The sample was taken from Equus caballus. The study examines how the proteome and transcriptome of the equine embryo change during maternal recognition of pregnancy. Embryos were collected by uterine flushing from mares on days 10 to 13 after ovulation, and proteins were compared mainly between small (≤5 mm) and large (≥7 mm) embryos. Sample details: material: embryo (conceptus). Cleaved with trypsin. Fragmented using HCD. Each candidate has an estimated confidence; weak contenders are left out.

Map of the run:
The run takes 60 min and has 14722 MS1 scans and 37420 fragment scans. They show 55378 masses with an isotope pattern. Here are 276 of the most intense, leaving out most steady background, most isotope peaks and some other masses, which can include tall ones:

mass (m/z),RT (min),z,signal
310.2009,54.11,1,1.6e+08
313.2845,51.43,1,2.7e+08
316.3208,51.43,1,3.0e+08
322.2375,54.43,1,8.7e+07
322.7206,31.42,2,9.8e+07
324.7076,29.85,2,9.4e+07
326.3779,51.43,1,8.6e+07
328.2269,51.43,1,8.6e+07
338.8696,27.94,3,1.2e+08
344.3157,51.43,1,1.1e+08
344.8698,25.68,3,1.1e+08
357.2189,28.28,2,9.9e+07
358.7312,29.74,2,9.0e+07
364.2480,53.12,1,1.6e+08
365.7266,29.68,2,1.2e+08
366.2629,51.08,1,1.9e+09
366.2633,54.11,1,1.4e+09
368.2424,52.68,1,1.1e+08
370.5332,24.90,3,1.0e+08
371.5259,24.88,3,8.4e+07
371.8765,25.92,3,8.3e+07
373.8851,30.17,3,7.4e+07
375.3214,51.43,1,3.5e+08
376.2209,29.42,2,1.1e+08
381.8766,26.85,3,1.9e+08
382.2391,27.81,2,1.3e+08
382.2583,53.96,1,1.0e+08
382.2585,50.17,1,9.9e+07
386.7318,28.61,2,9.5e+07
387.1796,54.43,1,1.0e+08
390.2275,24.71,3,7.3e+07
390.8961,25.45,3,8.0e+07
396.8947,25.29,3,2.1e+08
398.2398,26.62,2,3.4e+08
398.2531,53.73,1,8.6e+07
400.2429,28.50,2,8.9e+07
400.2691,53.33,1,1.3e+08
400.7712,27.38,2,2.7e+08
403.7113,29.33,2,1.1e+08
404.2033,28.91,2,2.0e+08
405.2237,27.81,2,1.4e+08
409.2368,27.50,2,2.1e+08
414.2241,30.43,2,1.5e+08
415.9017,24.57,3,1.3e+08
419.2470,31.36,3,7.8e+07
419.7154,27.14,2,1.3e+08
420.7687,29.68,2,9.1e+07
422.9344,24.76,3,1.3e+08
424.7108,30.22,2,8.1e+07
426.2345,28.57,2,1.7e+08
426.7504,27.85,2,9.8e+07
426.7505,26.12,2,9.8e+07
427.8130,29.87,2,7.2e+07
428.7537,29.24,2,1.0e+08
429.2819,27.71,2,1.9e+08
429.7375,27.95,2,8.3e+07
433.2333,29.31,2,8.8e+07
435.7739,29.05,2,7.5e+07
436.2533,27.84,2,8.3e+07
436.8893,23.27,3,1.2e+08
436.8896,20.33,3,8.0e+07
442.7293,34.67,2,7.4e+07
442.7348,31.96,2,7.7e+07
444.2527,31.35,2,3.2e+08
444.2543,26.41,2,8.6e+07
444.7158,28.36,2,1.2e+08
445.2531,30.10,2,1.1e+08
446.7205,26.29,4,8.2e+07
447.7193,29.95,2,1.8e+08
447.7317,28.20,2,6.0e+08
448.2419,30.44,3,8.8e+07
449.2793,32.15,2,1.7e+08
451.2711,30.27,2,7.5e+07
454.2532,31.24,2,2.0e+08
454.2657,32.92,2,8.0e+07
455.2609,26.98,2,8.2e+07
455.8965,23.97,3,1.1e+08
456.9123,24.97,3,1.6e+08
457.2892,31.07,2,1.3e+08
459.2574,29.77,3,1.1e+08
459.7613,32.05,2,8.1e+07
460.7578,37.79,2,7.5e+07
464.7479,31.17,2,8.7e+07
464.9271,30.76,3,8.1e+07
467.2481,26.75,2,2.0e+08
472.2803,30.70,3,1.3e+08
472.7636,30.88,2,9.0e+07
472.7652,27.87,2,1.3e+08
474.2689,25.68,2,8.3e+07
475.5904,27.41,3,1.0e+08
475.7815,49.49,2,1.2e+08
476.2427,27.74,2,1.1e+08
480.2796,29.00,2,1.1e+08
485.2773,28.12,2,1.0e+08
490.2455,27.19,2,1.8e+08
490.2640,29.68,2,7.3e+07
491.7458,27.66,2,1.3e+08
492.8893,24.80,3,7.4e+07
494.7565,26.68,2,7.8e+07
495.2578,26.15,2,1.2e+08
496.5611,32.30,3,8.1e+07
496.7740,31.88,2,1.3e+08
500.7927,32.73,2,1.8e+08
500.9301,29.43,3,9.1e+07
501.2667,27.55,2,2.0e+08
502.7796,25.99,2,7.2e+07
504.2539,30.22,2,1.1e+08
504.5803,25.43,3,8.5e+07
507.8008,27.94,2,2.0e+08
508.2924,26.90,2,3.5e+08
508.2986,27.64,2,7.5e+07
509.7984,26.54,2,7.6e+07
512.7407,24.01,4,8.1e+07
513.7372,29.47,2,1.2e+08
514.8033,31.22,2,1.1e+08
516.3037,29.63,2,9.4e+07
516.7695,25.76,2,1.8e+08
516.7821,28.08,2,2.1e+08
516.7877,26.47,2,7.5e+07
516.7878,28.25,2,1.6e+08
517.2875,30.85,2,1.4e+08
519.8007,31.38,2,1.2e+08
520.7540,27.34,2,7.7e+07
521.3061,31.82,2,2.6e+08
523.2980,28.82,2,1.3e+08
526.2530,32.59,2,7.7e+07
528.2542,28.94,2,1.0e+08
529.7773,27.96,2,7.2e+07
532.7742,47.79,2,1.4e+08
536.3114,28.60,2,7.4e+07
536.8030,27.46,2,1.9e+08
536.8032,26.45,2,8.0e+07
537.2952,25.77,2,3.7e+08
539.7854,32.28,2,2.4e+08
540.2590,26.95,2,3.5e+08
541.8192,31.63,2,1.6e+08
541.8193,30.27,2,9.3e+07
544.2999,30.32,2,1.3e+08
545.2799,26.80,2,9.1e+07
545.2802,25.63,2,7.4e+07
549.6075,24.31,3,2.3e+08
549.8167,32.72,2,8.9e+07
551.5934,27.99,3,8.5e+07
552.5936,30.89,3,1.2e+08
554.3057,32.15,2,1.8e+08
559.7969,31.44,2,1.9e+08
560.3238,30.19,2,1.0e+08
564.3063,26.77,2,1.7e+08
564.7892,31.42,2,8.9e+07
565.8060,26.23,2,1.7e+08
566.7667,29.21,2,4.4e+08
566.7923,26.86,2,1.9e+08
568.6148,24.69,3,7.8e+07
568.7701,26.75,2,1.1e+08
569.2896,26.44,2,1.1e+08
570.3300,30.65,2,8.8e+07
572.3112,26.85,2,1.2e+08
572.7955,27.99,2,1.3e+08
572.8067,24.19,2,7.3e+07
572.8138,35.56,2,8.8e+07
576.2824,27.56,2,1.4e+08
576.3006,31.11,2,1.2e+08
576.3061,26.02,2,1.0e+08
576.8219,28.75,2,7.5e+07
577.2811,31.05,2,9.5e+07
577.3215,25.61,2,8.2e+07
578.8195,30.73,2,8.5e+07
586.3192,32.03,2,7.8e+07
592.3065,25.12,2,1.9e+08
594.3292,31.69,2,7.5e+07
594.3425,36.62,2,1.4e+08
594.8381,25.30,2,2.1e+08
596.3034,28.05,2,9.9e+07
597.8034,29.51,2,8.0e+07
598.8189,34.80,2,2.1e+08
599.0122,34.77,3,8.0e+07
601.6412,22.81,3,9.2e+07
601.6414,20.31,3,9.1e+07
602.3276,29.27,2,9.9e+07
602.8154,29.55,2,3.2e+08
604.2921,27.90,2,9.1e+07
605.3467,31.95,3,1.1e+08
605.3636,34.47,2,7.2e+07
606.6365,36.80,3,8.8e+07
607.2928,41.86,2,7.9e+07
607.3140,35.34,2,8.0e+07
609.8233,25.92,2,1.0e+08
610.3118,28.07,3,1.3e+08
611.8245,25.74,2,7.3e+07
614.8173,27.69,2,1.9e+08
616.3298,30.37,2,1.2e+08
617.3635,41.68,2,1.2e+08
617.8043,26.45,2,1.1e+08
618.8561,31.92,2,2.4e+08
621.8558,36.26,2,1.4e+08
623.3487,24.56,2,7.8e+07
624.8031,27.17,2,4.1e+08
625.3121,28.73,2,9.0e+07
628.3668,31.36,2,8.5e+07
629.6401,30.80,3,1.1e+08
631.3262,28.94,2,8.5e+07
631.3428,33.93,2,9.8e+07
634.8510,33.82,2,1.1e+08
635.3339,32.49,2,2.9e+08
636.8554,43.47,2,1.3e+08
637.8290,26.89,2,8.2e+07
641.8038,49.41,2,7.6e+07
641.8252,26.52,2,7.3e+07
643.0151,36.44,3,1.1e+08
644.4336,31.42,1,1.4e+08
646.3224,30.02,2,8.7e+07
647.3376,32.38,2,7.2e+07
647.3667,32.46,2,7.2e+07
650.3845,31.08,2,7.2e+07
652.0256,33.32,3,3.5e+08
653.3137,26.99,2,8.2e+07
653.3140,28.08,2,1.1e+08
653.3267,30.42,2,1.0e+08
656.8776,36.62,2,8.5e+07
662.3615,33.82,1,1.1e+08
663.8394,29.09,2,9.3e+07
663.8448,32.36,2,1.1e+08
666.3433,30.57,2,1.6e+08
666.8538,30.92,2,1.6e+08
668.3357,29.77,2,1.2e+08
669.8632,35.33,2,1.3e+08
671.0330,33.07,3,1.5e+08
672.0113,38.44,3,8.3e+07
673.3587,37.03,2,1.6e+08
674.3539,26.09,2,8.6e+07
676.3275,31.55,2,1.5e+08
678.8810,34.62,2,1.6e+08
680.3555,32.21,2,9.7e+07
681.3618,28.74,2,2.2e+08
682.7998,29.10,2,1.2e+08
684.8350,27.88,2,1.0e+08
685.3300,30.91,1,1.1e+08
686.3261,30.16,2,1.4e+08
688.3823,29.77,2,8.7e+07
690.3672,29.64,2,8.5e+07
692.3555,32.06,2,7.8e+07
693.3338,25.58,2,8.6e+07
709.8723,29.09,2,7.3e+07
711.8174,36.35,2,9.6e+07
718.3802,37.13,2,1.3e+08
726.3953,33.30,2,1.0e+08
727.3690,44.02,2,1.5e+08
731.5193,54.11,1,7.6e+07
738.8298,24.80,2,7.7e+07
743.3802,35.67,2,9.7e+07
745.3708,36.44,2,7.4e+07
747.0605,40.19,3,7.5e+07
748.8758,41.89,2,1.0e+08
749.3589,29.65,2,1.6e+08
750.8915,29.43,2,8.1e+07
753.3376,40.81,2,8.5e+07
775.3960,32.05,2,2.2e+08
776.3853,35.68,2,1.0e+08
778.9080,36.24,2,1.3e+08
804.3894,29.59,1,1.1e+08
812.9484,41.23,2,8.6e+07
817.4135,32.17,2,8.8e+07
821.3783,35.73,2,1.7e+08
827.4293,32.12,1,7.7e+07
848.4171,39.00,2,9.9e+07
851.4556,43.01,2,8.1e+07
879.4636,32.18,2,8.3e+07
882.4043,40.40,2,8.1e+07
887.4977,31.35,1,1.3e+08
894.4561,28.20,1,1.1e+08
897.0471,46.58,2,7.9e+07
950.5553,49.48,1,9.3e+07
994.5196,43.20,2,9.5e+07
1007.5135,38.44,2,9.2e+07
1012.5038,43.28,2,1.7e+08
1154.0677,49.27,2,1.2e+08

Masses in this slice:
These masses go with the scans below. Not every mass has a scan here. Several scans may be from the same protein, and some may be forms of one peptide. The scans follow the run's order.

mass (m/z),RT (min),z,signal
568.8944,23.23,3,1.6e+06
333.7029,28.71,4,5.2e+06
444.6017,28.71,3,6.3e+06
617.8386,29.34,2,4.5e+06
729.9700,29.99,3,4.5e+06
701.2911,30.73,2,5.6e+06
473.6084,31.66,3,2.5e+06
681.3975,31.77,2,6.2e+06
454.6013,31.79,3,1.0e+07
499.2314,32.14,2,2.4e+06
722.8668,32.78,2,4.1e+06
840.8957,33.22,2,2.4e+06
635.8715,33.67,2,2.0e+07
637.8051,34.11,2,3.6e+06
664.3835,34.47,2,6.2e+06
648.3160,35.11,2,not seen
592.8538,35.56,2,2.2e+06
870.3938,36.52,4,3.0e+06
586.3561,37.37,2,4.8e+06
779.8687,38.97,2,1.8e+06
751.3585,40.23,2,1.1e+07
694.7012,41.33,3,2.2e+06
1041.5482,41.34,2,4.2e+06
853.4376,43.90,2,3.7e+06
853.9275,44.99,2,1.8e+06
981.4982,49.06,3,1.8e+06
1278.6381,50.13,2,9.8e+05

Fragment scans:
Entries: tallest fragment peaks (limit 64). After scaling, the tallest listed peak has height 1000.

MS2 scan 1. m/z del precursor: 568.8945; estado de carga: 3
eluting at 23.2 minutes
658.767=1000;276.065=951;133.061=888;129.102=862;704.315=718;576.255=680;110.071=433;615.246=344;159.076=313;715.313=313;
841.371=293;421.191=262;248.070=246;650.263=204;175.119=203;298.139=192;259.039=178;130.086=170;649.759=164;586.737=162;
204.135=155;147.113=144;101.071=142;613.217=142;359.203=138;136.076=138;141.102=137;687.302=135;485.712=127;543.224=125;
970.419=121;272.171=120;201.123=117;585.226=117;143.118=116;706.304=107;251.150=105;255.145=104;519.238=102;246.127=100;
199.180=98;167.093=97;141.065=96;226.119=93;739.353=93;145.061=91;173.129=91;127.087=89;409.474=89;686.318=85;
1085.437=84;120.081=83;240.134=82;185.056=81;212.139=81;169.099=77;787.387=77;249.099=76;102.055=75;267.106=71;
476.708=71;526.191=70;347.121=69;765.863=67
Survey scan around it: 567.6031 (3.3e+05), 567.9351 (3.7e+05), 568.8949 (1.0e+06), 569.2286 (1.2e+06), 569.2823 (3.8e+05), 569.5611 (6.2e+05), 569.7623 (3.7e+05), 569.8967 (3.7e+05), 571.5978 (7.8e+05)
Annotation:
y(1)	175.119
y(2)	272.171
y(3)	359.203
y(4)	519.238
y(5)	576.255
y(6)	704.315
y(7)	841.371
y(7)^2	421.191
y(8)	970.419
y(8)^2	485.712
y(9)	1085.437
y(9)^2	543.224
y(10)^2	586.737
y(11)^2	615.246
y(12)^2	658.767
y(13)^2	715.313
b(2)	276.065
y(2)-17	255.145
y(8)-18^2	476.708
y(12)-18^2	649.759
y(12)-17^2	650.263
y(13)-18^2	706.304
a(2)	248.070
internal SG	145.061
internal IS-28	173.129
internal IS	201.123
internal EH-18	249.099
internal EH	267.106
internal SGSD	347.121
immonium Q	101.071
immonium E	102.055
immonium H	110.071
Best candidate: DC[Carbamidomethyl]ISGSDEHQGC[Carbamidomethyl]SPR
Match confidence: confident, 99%

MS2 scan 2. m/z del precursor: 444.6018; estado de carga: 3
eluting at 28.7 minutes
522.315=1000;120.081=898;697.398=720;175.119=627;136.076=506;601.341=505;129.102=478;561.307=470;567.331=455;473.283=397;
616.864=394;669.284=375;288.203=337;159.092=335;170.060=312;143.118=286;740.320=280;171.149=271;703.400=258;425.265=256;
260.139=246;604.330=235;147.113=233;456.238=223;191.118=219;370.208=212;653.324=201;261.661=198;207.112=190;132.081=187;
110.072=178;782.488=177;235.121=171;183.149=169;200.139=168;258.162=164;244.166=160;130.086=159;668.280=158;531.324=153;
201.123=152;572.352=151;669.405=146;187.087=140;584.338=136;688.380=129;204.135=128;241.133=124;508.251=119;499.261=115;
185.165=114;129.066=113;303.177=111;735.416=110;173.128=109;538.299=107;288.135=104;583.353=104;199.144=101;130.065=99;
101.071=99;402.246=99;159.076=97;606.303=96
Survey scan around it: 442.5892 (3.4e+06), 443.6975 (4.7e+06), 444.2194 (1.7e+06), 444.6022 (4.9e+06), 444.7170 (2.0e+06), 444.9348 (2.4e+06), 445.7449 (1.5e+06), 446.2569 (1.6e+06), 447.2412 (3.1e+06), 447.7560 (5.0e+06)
Annotation:
y(1)	175.119
y(2)	288.203
y(3)	425.265
y(4)	522.315
y(4)^2	261.661
y(9)^2	567.331
y(10)^2	616.864
b(2)	199.144
b(5)	583.353
b(6)	697.398
a(2)	171.149
a(6)	669.405
internal LRDN	499.261
immonium H	110.072
Best candidate: VVLRDNIPHLR
Match confidence: confident, 99%

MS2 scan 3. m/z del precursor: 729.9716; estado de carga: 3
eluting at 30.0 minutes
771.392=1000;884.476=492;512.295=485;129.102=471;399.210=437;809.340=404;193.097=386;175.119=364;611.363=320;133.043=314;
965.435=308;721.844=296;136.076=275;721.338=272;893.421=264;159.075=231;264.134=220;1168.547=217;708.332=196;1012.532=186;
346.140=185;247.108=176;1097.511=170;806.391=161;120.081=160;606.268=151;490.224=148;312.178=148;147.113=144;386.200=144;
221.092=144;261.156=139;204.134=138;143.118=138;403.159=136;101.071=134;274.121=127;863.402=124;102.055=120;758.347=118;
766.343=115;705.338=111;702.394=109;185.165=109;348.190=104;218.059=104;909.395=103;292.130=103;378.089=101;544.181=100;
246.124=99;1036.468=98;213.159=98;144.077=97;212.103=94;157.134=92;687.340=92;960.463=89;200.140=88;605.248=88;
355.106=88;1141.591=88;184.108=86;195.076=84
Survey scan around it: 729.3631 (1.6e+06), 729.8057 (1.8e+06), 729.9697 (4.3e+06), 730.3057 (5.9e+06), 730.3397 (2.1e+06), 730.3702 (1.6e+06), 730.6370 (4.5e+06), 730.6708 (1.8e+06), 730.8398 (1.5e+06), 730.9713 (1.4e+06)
Annotation:
y(1)	175.119
y(2)	312.178
y(3)	399.210
y(4)	512.295
y(5)	611.363
y(6)	771.392
y(6)^2	386.200
y(7)	884.476
y(8)	1012.532
y(12)^2	708.332
b(2)	212.103
b(5)	544.181
b(2)-17	195.076
b(3)-17	355.106
a(2)	184.108
immonium Q	101.071
immonium E	102.055
immonium C(cam)	133.043
Best candidate: NPC[Carbamidomethyl]GDNN[Deamidated]GGC[Carbamidomethyl]EQIC[Carbamidomethyl]VLSHR
Match confidence: leaning, 80%
Alternatives: NPC[Carbamidomethyl]GDN[Deamidated]NGGC[Carbamidomethyl]EQIC[Carbamidomethyl]VLSHR, doubtful, 10%
The site of the modification is ambiguous.

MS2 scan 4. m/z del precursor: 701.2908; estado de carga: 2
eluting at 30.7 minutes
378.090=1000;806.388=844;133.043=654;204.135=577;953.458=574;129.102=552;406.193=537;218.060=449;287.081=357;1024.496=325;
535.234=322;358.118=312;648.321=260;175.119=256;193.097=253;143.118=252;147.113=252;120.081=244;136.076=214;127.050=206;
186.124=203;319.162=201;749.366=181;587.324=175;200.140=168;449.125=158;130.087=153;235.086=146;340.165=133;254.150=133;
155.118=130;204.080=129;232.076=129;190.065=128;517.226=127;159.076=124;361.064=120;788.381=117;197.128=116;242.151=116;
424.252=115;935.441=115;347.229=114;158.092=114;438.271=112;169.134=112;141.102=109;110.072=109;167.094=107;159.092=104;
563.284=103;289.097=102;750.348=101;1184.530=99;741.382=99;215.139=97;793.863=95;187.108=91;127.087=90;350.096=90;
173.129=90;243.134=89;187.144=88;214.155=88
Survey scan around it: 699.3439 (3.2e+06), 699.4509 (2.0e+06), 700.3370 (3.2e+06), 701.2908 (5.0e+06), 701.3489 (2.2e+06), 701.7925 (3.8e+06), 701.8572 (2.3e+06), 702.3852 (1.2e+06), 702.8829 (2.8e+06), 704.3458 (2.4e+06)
Annotation:
y(1)	147.113
y(2)	204.135
y(3)	319.162
y(4)	406.193
y(5)	535.234
y(6)	648.321
y(7)	749.366
y(8)	806.388
y(9)	953.458
y(10)	1024.496
y(11)	1184.530
b(2)	218.060
b(3)	378.090
b(4)	449.125
y(1)-18	129.102
y(1)-17	130.087
y(2)-18	186.124
y(2)-17	187.108
y(5)-18	517.226
y(8)-18	788.381
y(9)-18	935.441
a(1)	133.043
a(2)	190.065
a(3)	350.096
internal GT	159.076
internal TL-28	187.144
internal TL-18	197.128
internal C[Carbamidomethyl]A-28	204.080
internal TL	215.139
internal C[Carbamidomethyl]A	232.076
internal LE	243.134
internal GC[Carbamidomethyl]A	289.097
immonium F	120.081
Best candidate: C[Carbamidomethyl]GC[Carbamidomethyl]AFGTLESDGK
Match confidence: confident, 99%

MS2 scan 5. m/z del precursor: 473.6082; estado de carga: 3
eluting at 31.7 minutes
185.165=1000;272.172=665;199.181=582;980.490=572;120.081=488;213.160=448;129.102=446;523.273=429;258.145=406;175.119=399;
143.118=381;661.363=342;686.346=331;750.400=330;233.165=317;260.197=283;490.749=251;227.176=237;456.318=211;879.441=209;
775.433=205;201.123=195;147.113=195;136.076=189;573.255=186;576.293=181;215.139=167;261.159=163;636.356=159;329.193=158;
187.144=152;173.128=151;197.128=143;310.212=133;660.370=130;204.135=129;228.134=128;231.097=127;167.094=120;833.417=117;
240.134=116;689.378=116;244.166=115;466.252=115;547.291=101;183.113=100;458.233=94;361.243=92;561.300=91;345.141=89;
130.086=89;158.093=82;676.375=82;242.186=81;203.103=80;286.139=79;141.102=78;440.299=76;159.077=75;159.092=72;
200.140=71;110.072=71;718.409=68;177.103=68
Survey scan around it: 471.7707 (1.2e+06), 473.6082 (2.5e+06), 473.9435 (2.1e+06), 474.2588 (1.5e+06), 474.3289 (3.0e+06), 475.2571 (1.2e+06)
Annotation:
y(1)	175.119
y(2)	272.172
y(3)	466.252
y(4)	523.273
y(5)	636.356
y(6)	750.400
y(7)	879.441
y(8)	980.490
y(8)^2	490.749
y(9)^2	547.291
y(11)^2	660.370
b(2)	213.160
y(1)-17	158.093
a(2)	185.165
internal TEN	345.141
immonium H	110.072
Best candidate: VILITENLGH[Carbamidomethyl]PR
Match confidence: leaning, 75%
Alternatives: another sequence or form, doubtful, 25%

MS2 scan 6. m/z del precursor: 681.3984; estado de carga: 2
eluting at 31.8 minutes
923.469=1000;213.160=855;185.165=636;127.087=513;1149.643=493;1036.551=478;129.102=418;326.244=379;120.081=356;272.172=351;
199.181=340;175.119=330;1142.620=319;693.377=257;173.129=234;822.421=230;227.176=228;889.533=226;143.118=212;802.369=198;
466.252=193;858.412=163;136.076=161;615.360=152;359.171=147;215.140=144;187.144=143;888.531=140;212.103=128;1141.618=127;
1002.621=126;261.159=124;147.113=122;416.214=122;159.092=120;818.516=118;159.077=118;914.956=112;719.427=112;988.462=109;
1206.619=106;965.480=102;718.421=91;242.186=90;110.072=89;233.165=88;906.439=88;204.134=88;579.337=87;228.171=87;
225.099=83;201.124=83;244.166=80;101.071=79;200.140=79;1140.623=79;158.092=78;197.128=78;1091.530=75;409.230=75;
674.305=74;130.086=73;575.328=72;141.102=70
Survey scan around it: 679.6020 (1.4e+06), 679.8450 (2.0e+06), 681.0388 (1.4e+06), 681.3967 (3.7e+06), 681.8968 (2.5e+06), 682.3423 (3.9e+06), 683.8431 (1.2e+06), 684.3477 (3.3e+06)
Annotation:
y(1)	175.119
y(2)	272.172
y(3)	409.230
y(4)	466.252
y(5)	579.337
y(6)	693.377
y(7)	822.421
y(8)	923.469
y(9)	1036.551
y(10)	1149.643
y(10)^2	575.328
b(2)	213.160
b(3)	326.244
y(1)-17	158.092
y(8)-17	906.439
a(2)	185.165
internal IT-28	187.144
internal IT-18	197.128
internal IL-28	199.181
internal IT	215.140
internal IL	227.176
immonium H	110.072
Best candidate: VILITENLGHPR
Match confidence: confident, 99%

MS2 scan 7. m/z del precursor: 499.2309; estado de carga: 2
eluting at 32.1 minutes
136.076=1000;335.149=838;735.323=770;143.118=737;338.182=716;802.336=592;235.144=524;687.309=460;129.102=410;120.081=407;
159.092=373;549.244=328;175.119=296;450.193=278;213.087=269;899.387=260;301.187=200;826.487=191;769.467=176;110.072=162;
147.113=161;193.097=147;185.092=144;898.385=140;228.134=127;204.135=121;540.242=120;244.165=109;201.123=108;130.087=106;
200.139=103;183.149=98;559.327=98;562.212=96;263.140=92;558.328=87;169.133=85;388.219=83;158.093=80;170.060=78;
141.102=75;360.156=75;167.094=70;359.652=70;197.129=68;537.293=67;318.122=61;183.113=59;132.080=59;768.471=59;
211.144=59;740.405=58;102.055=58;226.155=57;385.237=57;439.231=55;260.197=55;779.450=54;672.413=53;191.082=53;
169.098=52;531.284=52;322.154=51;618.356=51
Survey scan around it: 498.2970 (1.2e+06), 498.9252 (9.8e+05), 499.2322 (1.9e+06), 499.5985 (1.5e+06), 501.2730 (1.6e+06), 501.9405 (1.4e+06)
Annotation:
y(1)	175.119
y(2)	335.149
y(4)	549.244
y(5)	735.323
y(6)	898.385
b(2)	263.140
y(1)-17	158.093
y(2)-17	318.122
y(5)-17^2	359.652
a(2)	235.144
immonium Y	136.076
immonium W	159.092
Best candidate: VYWVDC[Carbamidomethyl]R
Match confidence: fairly confident, 95%

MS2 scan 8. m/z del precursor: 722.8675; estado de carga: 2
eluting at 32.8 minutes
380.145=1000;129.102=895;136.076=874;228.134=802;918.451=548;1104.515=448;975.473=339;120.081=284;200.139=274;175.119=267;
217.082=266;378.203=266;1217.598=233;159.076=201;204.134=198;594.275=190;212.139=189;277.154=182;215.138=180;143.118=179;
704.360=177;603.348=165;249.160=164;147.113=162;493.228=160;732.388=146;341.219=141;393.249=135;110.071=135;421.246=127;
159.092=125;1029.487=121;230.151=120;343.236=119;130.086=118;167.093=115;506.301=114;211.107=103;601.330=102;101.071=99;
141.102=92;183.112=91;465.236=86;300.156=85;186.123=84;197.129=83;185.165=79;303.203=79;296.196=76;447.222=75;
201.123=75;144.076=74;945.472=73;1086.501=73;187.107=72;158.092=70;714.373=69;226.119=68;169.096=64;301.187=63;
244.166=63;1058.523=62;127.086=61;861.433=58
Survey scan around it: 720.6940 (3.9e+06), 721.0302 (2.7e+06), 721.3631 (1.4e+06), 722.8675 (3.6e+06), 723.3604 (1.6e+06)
Annotation:
y(1)	175.119
y(5)	603.348
y(6)	732.388
y(7)	861.433
y(8)	918.451
y(9)	1104.515
y(10)	1217.598
b(2)	228.134
b(3)	341.219
y(1)-17	158.092
y(6)-18	714.373
y(9)-18	1086.501
b(2)-17	211.107
a(2)	200.139
Best candidate: INIE[Carbamidomethyl]GEESEVIR
Match confidence: leaning, 65%
Alternatives: INIEGE[Carbamidomethyl]ESEVIR, doubtful, 5%; another sequence or form, doubtful, 30%
The site of the modification is ambiguous.

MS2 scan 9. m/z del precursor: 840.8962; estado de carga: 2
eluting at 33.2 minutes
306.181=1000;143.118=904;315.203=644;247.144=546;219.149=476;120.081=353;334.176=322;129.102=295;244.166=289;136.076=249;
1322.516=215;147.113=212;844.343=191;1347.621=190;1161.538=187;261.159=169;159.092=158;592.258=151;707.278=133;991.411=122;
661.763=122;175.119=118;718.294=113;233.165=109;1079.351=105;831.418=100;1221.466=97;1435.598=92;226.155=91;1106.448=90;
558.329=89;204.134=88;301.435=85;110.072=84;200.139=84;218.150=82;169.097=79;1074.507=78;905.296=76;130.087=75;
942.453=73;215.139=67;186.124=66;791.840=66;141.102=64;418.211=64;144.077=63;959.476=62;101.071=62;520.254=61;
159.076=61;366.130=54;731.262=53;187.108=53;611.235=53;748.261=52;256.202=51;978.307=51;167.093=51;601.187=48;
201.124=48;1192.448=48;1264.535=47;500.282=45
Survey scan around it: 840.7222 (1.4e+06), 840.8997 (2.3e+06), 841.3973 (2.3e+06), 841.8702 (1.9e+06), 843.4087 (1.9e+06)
Annotation:
y(1)	147.113
y(2)	218.150
y(3)	315.203
y(6)	558.329
y(9)	831.418
y(10)	959.476
y(11)	1074.507
y(12)	1161.538
y(13)	1347.621
b(2)	334.176
b(3)	520.254
y(1)-18	129.102
y(1)-17	130.087
y(2)-18	200.139
y(2)-17	201.124
y(10)-17	942.453
b(8)-17	991.411
b(9)-17	1106.448
a(1)	143.118
a(2)	306.181
internal PA-28	141.102
internal GT	159.076
internal PA	169.097
immonium Q	101.071
immonium Y	136.076
immonium W	159.092
Best candidate: [Carbamidomethyl]-LYWSDQGTDSGVPAK
Match confidence: leaning, 65%
Alternatives: another sequence or form, doubtful, 35%

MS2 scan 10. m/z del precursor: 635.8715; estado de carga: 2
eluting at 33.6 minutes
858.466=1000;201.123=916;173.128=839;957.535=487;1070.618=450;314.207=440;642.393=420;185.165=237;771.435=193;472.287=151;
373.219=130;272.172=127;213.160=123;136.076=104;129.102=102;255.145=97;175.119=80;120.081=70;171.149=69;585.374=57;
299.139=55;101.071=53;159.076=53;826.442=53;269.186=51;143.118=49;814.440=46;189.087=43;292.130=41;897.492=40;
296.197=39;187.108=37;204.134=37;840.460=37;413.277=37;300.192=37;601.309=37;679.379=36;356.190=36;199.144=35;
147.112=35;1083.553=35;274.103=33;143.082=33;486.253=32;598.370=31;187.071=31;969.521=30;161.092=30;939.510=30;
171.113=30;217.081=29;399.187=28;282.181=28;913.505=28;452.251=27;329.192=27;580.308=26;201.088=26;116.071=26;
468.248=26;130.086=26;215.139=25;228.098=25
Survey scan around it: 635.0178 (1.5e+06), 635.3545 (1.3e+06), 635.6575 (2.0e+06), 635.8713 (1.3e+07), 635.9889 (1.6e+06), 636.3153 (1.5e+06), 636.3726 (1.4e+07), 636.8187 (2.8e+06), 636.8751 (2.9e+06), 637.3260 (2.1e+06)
Annotation:
y(1)	175.119
y(2)	272.172
y(3)	373.219
y(4)	472.287
y(5)	585.374
y(6)	642.393
y(7)	771.435
y(8)	858.466
y(9)	957.535
y(10)	1070.618
b(2)	201.123
b(3)	314.207
b(4)	413.277
y(2)-17	255.145
y(3)-17	356.190
y(8)-18	840.460
b(3)-18	296.197
a(2)	173.128
internal GI-28	143.118
internal EG-28	159.076
internal GI	171.113
internal VL-28	185.165
internal EG	187.071
internal VS	187.108
internal VL	213.160
internal SE	217.081
internal SEG	274.103
internal LVS-18	282.181
internal LVS	300.192
Best candidate: TVLVSEGIVTPR
Match confidence: confident, 99%
Apparently also in the isolation window: STGEAFVQFASK [z=2] - y(1) 147.112, b(2) 189.087, y(4) 452.251, y(5) 580.308, y(6) 679.379, y(7) 826.442

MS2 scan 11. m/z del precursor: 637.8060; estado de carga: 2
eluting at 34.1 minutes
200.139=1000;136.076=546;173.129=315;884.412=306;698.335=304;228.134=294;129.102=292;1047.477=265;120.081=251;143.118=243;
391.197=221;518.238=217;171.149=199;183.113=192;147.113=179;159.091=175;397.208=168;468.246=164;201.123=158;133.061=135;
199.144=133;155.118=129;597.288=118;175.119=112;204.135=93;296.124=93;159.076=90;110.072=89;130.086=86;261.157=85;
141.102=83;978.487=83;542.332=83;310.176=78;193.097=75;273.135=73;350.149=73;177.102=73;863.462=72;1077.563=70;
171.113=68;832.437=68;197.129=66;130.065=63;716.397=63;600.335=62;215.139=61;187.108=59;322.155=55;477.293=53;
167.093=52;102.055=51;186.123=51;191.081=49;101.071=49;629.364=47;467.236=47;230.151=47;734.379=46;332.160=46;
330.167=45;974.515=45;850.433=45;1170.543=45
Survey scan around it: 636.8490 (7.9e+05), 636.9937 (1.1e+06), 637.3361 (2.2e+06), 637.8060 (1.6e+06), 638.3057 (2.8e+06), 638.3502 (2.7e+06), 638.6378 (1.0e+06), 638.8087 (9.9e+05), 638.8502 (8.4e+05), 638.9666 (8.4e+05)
Annotation:
y(1)	147.113
y(2)	310.176
y(3)	397.208
y(4)	468.246
y(5)	597.288
y(6)	698.335
y(7)	884.412
y(8)	1047.477
b(2)	228.134
b(3)	391.197
y(1)-18	129.102
y(1)-17	130.086
a(2)	200.139
internal AS	159.076
internal YW-28	322.155
internal YW	350.149
immonium E	102.055
immonium Y	136.076
immonium W	159.091
Best candidate: NLYWTEASYK
Match confidence: confident, 99%
Apparently also in the isolation window: VVVDFSSPNIAK [z=2] - b(2) 199.144, y(5) 542.332, y(6) 629.364, y(7) 716.397, y(8) 863.462, y(9) 978.487, y(10) 1077.563

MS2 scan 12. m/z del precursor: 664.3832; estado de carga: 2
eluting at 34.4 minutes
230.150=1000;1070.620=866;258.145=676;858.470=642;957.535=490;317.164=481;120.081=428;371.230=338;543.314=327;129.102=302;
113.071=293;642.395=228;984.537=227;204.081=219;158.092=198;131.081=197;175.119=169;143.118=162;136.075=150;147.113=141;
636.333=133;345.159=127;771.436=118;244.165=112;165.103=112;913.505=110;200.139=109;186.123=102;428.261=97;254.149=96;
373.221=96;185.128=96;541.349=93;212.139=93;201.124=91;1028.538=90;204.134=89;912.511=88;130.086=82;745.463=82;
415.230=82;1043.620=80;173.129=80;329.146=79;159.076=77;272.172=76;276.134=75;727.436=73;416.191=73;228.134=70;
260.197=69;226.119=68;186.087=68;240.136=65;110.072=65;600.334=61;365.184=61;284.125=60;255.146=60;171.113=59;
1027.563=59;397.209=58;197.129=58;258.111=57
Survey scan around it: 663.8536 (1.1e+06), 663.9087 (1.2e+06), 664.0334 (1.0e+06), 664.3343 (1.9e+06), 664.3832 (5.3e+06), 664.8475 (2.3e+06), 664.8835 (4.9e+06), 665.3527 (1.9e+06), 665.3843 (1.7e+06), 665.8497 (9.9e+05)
Compared with scan 10, the neutral mass is about 57.02 Da heavier. Shared peaks include that scan's y(1), y(2), y(3), y(6), y(7), y(8), y(9) and y(10). Shifted by that mass: that scan's b(2) to 258.145, b(3) to 371.230.
Annotation:
y(1)	175.119
y(2)	272.172
y(3)	373.221
y(6)	642.395
y(7)	771.436
y(8)	858.470
y(9)	957.535
y(10)	1070.620
b(1)	159.076
b(2)	258.145
b(3)	371.230
y(1)-17	158.092
y(2)-17	255.146
b(2)-18	240.136
a(1)	131.081
a(2)	230.150
internal GI-28	143.118
internal GI	171.113
internal VT-28	173.129
internal VT	201.124
Best candidate: [Carbamidomethyl]-TVLVSEGIVTPR
Match confidence: leaning, 80%
Alternatives: another sequence or form, doubtful, 20%

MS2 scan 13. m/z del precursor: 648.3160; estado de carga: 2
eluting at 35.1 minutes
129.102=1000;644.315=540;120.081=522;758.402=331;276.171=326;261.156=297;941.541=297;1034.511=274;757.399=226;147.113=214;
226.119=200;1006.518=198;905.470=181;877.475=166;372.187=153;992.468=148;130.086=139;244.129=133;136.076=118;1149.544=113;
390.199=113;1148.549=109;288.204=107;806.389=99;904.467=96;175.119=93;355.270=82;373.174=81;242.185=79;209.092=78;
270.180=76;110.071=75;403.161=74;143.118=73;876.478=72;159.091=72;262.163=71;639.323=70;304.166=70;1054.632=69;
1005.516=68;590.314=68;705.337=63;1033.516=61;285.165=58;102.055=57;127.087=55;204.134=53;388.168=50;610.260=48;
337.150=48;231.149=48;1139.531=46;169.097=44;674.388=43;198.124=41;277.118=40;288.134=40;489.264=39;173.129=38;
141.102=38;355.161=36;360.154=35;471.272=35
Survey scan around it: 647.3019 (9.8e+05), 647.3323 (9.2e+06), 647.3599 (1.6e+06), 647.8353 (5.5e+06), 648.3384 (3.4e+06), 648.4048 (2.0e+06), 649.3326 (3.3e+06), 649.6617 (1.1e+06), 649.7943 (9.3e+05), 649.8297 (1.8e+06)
Annotation:
y(1)	147.113
y(3)	390.199
y(4)	489.264
y(5)	590.314
y(6)	705.337
y(7)	806.389
y(8)	992.468
y(9)	1139.531
b(2)	304.166
y(1)-17	130.086
y(2)-18	244.129
y(3)-18	372.187
y(3)-17	373.174
a(1)	129.102
a(2)	276.171
internal WT	288.134
internal WTD	403.161
immonium F	120.081
immonium W	159.091
Best candidate: [Carbamidomethyl]-VFWTDTVQDK
Match confidence: fairly confident, 90%

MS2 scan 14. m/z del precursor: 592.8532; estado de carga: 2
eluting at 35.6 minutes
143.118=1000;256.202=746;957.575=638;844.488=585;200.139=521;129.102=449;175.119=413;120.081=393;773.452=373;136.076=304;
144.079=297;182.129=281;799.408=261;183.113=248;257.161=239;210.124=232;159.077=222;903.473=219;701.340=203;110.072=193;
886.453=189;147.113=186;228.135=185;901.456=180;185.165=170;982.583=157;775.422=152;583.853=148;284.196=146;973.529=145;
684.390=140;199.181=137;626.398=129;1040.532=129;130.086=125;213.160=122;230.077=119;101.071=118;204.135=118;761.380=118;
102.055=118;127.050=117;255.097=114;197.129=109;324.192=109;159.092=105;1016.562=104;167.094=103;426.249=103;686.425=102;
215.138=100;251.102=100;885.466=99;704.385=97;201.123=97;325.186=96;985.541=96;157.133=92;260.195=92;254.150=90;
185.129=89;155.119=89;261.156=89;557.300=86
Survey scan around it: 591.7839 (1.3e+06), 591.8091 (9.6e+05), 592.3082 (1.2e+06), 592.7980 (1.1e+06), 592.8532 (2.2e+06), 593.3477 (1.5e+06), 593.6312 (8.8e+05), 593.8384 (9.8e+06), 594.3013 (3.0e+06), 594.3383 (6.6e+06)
Annotation:
y(1)	175.119
y(5)	686.425
y(6)	773.452
y(7)	844.488
y(8)	957.575
b(2)	228.135
b(2)-18	210.124
b(3)-17	324.192
a(1)	101.071
a(2)	200.139
precursor-18^2	583.853
internal VIA	284.196
Best candidate: QVIASD[Carbamidomethyl]LILR
Match confidence: leaning, 70%
Alternatives: another sequence or form, doubtful, 30%

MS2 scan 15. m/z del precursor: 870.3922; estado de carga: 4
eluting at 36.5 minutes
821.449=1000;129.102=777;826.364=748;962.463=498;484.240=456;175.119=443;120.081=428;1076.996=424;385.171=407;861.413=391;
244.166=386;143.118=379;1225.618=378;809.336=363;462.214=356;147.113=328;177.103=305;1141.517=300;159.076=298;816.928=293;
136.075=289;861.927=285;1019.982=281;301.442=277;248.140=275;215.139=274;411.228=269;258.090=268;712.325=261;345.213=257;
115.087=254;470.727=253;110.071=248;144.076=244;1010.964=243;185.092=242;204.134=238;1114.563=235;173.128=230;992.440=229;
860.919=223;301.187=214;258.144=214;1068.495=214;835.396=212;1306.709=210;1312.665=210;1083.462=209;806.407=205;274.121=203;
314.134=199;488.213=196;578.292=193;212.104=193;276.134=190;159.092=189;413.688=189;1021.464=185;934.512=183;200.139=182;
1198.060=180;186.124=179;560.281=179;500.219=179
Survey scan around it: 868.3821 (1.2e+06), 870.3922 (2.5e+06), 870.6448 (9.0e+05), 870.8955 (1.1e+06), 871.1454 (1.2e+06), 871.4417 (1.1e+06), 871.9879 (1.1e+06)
Annotation:
y(1)	147.113
y(2)	244.166
y(3)	345.213
y(7)	821.449
y(7)^2	411.228
y(11)	1312.665
y(17)^2	962.463
y(18)^2	1019.982
y(19)^2	1076.996
y(20)^2	1141.517
y(21)^2	1198.060
b(2)	185.092
b(3)	314.134
b(4)	385.171
b(5)	484.240
b(7)	712.325
b(8)	826.364
b(10)	1083.462
y(1)-18	129.102
y(18)-18^2	1010.964
y(19)-17^2	1068.495
b(8)-17	809.336
internal NP	212.104
internal PC[Carbamidomethyl]	258.090
internal C[Carbamidomethyl]L	274.121
internal PC[Carbamidomethyl]LE	500.219
internal PELHT	578.292
immonium H	110.071
immonium F	120.081
Best candidate: SPEAVNNNPC[Carbamidomethyl]LENN[Deamidated]GGC[Carbamidomethyl]SHLC[Carbamidomethyl]FALPELHTPK as its M+1 isotope
Match confidence: fairly confident, 85%
Alternatives: another sequence or form, doubtful, 15%

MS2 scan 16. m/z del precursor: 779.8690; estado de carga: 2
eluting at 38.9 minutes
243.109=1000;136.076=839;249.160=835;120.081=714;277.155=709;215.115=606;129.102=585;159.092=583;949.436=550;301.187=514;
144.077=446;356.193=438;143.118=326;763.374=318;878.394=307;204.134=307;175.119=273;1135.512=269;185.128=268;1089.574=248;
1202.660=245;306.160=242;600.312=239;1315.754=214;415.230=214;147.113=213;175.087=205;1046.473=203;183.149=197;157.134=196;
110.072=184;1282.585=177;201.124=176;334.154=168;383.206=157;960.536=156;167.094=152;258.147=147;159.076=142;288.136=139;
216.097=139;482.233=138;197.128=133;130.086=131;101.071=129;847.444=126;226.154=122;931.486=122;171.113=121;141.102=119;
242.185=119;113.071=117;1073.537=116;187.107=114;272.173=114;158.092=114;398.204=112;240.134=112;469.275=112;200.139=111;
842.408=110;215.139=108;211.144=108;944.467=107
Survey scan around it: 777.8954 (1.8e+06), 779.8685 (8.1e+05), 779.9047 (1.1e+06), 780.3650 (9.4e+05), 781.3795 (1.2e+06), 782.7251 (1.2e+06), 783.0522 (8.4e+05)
Annotation: nothing assigned
Best candidate: unknown

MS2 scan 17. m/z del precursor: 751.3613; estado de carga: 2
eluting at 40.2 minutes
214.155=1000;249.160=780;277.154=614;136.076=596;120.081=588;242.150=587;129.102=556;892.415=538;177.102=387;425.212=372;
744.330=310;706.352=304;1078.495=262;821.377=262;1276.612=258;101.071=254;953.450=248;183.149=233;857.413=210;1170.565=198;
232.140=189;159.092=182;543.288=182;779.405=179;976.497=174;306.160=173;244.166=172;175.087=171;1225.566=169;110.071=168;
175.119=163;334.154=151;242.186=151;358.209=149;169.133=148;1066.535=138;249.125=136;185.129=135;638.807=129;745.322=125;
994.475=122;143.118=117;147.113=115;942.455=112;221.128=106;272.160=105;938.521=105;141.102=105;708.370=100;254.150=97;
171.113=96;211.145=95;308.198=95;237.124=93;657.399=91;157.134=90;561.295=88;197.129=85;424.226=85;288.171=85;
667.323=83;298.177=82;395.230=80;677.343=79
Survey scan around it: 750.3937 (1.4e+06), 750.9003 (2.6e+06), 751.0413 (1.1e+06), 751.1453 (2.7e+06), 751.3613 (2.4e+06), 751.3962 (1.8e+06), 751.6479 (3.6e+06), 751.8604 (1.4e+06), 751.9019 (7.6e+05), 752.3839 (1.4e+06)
Annotation:
y(1)	147.113
y(2)	244.166
y(3)	358.209
y(5)	543.288
y(6)	706.352
y(7)	821.377
y(8)	892.415
y(9)	1078.495
y(10)	1225.566
b(2)	277.154
b(3)	424.226
y(1)-18	129.102
a(2)	249.160
immonium Q	101.071
immonium F	120.081
immonium Y	136.076
immonium W	159.092
Best candidate: YLFWADYGQNPK
Match confidence: confident, 99%

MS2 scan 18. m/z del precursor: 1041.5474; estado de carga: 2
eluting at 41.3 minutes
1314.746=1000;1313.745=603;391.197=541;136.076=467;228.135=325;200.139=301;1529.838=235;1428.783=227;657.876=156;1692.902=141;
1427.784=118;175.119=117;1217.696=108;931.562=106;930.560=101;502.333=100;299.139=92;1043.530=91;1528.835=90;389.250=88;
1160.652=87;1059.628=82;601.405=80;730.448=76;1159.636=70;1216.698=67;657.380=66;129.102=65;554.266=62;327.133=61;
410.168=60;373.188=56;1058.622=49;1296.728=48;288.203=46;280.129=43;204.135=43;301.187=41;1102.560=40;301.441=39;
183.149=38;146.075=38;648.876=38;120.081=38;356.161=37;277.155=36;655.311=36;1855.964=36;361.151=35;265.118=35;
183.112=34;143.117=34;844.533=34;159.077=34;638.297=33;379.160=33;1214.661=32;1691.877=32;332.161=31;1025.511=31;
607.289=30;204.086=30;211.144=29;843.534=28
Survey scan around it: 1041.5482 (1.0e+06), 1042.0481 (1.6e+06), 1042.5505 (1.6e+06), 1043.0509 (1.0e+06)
Annotation:
y(1)	175.119
y(2)	288.203
y(3)	389.250
y(4)	502.333
y(5)	601.405
y(6)	730.448
y(7)	843.534
y(8)	930.560
y(9)	1058.622
y(11)	1216.698
y(12)	1313.745
y(12)^2	657.380
y(13)	1427.784
y(14)	1528.835
y(15)	1691.877
b(2)	228.135
b(3)	391.197
b(4)	554.266
b(5)	655.311
y(12)-17	1296.728
b(3)-18	373.188
a(2)	200.139
internal GT	159.077
internal YT	265.118
internal LY	277.155
internal YY-28	299.139
internal YY	327.133
internal YTN-18	361.151
internal YTN	379.160
immonium Y	136.076
y(8) isotope	931.562
Best candidate: NLYYTNPGTQSIEVLTLR
Match confidence: confident, 99%

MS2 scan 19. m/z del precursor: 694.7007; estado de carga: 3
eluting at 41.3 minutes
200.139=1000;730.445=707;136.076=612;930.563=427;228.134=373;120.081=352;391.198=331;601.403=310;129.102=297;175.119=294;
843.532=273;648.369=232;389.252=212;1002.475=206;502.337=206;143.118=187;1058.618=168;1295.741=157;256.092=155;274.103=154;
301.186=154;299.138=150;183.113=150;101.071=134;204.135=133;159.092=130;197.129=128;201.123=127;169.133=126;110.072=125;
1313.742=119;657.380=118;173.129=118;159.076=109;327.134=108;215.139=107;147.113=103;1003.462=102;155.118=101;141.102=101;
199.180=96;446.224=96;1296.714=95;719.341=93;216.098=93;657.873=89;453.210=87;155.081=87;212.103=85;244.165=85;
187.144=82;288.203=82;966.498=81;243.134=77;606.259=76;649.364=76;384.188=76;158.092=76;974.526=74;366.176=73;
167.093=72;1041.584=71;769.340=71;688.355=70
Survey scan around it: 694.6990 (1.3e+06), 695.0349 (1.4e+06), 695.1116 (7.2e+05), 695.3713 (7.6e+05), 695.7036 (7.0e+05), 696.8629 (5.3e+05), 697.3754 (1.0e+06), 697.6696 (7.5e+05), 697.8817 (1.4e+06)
Same neutral mass as scan 18, at another charge and at about the same time. Recurring here: that scan's y(4), y(5), y(6), y(7), y(8), y(9), y(12) and y(12)^2.
Annotation:
y(1)	175.119
y(2)	288.203
y(3)	389.252
y(4)	502.337
y(5)	601.403
y(6)	730.445
y(7)	843.532
y(8)	930.563
y(9)	1058.618
y(12)	1313.742
y(12)^2	657.380
b(2)	228.134
b(3)	391.198
y(1)-17	158.092
y(9)-17	1041.584
y(12)-18	1295.741
y(12)-17	1296.714
y(12)-18^2	648.369
a(2)	200.139
internal PG	155.081
internal GT	159.076
internal SI-28	173.129
internal SI-18	183.113
internal LT-28	187.144
internal LT-18	197.129
internal SI	201.123
internal NP	212.103
internal LT	215.139
internal TN	216.098
internal IE	243.134
internal YY-28	299.138
internal YY	327.134
internal PGTQ	384.188
immonium Q	101.071
immonium Y	136.076
Best candidate: NLYYTNPGTQSIEVLTLR
Match confidence: confident, 99%

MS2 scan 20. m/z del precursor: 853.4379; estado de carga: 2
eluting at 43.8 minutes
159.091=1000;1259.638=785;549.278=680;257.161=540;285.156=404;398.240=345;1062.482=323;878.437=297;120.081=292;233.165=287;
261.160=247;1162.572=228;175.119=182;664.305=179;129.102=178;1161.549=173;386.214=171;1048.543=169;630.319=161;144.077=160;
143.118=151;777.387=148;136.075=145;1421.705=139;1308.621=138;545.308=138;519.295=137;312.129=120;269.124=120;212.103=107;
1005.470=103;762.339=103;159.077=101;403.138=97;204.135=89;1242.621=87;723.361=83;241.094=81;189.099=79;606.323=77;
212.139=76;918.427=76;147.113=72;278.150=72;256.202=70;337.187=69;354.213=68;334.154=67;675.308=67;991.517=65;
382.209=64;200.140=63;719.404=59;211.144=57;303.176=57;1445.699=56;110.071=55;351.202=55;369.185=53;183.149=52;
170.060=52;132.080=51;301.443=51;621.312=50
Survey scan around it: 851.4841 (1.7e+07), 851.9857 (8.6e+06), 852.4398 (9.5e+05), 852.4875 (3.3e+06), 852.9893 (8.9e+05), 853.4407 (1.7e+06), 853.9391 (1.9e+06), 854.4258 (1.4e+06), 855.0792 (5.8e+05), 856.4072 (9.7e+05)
Annotation:
y(1)	175.119
y(3)	386.214
y(4)	549.278
y(5)	664.305
y(6)	777.387
y(7)	878.437
y(8)	991.517
y(9)	1048.543
y(11)	1259.638
y(11)^2	630.319
y(12)^2	723.361
b(2)	261.160
y(3)-17	369.185
y(11)-17	1242.621
y(11)-18^2	621.312
a(2)	233.165
internal PN	212.103
internal PNG	269.124
internal NGL	285.156
internal FW	334.154
internal PNGL	382.209
immonium F	120.081
immonium Y	136.075
immonium W	159.091
Best candidate: IFWPNGLTIDYPNR
Match confidence: confident, 99%

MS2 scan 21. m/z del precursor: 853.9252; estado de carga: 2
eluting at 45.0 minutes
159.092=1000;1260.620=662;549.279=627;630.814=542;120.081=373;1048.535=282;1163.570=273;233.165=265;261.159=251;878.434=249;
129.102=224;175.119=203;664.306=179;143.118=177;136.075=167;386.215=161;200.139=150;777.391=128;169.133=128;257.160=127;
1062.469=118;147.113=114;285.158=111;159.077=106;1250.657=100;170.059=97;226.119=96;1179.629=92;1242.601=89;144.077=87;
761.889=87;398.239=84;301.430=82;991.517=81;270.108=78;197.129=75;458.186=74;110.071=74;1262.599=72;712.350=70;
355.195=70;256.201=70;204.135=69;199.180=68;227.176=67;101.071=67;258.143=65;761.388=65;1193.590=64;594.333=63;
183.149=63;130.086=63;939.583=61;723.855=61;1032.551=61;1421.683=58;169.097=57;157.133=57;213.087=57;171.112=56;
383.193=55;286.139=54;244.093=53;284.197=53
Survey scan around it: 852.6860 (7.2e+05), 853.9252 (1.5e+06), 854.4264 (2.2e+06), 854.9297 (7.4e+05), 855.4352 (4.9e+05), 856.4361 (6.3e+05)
Relative to scan 20, the neutral mass is about 0.97 Da heavier. Recurring here: scan 20's y(1), y(3), y(4), y(5), y(6), y(7), y(8) and y(9). Moved by the same mass, divided by the ion's charge: that scan's y(11) to 1260.620, y(11)^2 to 630.814, y(12)^2 to 723.855.
Annotation:
y(1)	175.119
y(3)	386.215
y(4)	549.279
y(5)	664.306
y(6)	777.391
y(7)	878.434
y(8)	991.517
y(9)	1048.535
y(10)	1163.570
y(11)	1260.620
y(11)^2	630.814
y(12)^2	723.855
b(2)	261.159
y(11)-18	1242.601
a(2)	233.165
internal GL-28	143.118
internal GL	171.112
internal PN[Deamidated]	213.087
internal PN[Deamidated]G	270.108
internal N[Deamidated]GL	286.139
internal PN[Deamidated]GL	383.193
immonium F	120.081
immonium Y	136.075
immonium W	159.092
Best candidate: IFWPN[Deamidated]GLTIDYPNR
Match confidence: confident, 99%

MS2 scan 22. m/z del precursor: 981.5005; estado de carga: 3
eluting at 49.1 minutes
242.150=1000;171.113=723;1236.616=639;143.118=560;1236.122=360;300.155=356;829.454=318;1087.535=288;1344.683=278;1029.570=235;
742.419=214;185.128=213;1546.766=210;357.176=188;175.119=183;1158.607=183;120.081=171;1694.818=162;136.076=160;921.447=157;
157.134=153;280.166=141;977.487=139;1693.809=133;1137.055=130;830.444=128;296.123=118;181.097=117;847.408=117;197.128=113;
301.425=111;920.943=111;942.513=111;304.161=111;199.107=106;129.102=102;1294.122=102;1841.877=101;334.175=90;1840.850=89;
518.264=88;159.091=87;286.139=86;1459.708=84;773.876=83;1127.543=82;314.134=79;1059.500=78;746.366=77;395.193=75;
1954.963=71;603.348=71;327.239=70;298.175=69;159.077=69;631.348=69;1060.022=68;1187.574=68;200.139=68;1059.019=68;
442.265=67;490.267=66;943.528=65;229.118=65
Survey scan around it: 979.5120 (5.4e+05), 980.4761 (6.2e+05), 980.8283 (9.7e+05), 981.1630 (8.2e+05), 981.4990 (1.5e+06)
Annotation:
y(1)	175.119
y(2)	304.161
y(7)	742.419
y(8)	829.454
y(10)	1029.570
y(11)	1158.607
y(12)	1344.683
y(13)	1459.708
y(14)	1546.766
y(14)^2	773.876
y(15)	1693.809
y(15)^2	847.408
y(16)	1840.850
y(16)^2	920.943
y(17)^2	977.487
y(18)^2	1059.019
y(19)^2	1087.535
y(20)^2	1137.055
y(21)^2	1187.574
y(22)^2	1236.122
b(2)	171.113
b(3)	242.150
a(2)	143.118
internal IA-28	157.134
internal PT-18	181.097
internal IA	185.128
internal PT	199.107
internal LD	229.118
internal PTV-18	280.166
internal DPT-18	296.123
internal PTV	298.175
internal ALD	300.155
internal DPT	314.134
internal GYL	334.175
internal PTVGYL	631.348
immonium F	120.081
immonium Y	136.076
immonium W	159.091
y(16)^2 isotope	921.447
y(22)^2 isotope	1236.616
y(15) isotope	1694.818
Best candidate: GIALDPTVGYLFFSDWESLSGGPKVER as its M+2 isotope
Match confidence: confident, 99%

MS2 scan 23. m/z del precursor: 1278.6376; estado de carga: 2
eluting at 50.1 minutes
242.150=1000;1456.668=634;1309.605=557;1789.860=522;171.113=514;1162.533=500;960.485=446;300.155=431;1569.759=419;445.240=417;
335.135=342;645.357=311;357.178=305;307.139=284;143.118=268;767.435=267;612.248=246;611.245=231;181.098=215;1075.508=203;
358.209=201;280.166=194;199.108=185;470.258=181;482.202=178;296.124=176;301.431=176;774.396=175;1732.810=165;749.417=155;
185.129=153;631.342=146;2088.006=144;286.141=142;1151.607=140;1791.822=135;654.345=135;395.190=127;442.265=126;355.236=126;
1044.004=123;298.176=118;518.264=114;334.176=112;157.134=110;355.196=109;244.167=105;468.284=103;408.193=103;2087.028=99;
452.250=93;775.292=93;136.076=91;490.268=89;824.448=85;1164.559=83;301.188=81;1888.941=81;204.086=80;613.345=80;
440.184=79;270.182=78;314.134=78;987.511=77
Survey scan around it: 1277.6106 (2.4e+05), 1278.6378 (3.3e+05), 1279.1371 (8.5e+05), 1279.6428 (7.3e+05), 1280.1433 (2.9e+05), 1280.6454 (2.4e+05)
Annotation:
y(2)	244.167
y(3)	301.188
y(4)	358.209
y(5)	445.240
y(7)	645.357
y(8)	774.396
y(9)	960.485
y(10)	1075.508
y(11)	1162.533
y(12)	1309.605
y(13)	1456.668
y(14)	1569.759
y(15)	1732.810
y(16)	1789.860
y(17)	1888.941
y(19)	2087.028
y(19)^2	1044.004
b(2)	171.113
b(3)	242.150
b(4)	355.236
b(5)	470.258
b(8)	767.435
b(9)	824.448
b(10)	987.511
b(5)-18	452.250
b(8)-18	749.417
a(2)	143.118
a(5)	442.265
internal IA-28	157.134
internal PT-18	181.098
internal IA	185.129
internal PT	199.108
internal PTV-18	280.166
internal DPT-18	296.124
internal PTV	298.176
internal ALD	300.155
internal DPT	314.134
internal GYL	334.176
internal PTVG	355.196
internal PTVGY	518.264
internal PTVGYL	631.342
immonium Y	136.076
Best candidate: GIALDPTVGYLFFSDWESLSGGPK
Match confidence: confident, 99%

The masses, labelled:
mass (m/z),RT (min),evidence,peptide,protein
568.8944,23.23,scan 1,DC[Carbamidomethyl]ISGSDEHQGC[Carbamidomethyl]SPR,LRP2
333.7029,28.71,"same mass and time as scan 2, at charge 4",VVLRDNIPHLR,LRP2
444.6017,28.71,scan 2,VVLRDNIPHLR,LRP2
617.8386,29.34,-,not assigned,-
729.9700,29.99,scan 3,NPC[Carbamidomethyl]GDNN[Deamidated]GGC[Carbamidomethyl]EQIC[Carbamidomethyl]VLSHR (site uncertain),LRP2
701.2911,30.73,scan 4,C[Carbamidomethyl]GC[Carbamidomethyl]AFGTLESDGK,LRP2
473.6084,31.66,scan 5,VILITENLGH[Carbamidomethyl]PR (uncertain),"LRP2, if the peptide is right"
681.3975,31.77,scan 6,VILITENLGHPR,LRP2
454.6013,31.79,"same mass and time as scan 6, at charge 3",VILITENLGHPR,LRP2
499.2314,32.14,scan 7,VYWVDC[Carbamidomethyl]R,LRP2
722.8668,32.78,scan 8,INIE[Carbamidomethyl]GEESEVIR (uncertain),"LRP2, if the peptide is right"
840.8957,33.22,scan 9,[Carbamidomethyl]-LYWSDQGTDSGVPAK (uncertain),"LRP2, if the peptide is right"
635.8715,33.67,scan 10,TVLVSEGIVTPR,LRP2
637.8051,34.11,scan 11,NLYWTEASYK,LRP2
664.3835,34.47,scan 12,[Carbamidomethyl]-TVLVSEGIVTPR (uncertain),"LRP2, if the peptide is right"
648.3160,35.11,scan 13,[Carbamidomethyl]-VFWTDTVQDK,LRP2
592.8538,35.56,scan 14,QVIASD[Carbamidomethyl]LILR (uncertain),"LRP2, if the peptide is right"
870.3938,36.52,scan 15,SPEAVNNNPC[Carbamidomethyl]LENN[Deamidated]GGC[Carbamidomethyl]SHLC[Carbamidomethyl]FALPELHTPK as its M+1 isotope,LRP2
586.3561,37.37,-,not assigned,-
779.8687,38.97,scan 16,not assigned,-
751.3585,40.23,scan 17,YLFWADYGQNPK,LRP2
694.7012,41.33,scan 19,NLYYTNPGTQSIEVLTLR,LRP2
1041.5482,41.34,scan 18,NLYYTNPGTQSIEVLTLR,LRP2
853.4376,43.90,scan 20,IFWPNGLTIDYPNR,LRP2
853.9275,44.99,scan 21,IFWPN[Deamidated]GLTIDYPNR,LRP2
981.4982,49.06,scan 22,GIALDPTVGYLFFSDWESLSGGPKVER as its M+2 isotope,LRP2
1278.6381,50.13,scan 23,GIALDPTVGYLFFSDWESLSGGPK,LRP2

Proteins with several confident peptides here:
- Scans 1, 2, 3, 4, 6, 7, 10, 11, 13, 15, 17, 18, 19, 20, 21, 22 and 23: 15 peptides of Low-density lipoprotein receptor-related protein 2 (LRP2, F6ZGI6). These scans cover residues 443-452, 507-545, 576-582, 666-684, 802-811, 1261-1275, 1603-1616, 1840-1857, 2001-2011, 2209-2220, 2232-2243 and 2343-2386 of its 4662 residues. Scans 5, 8, 9, 12 and 14 may belong here too.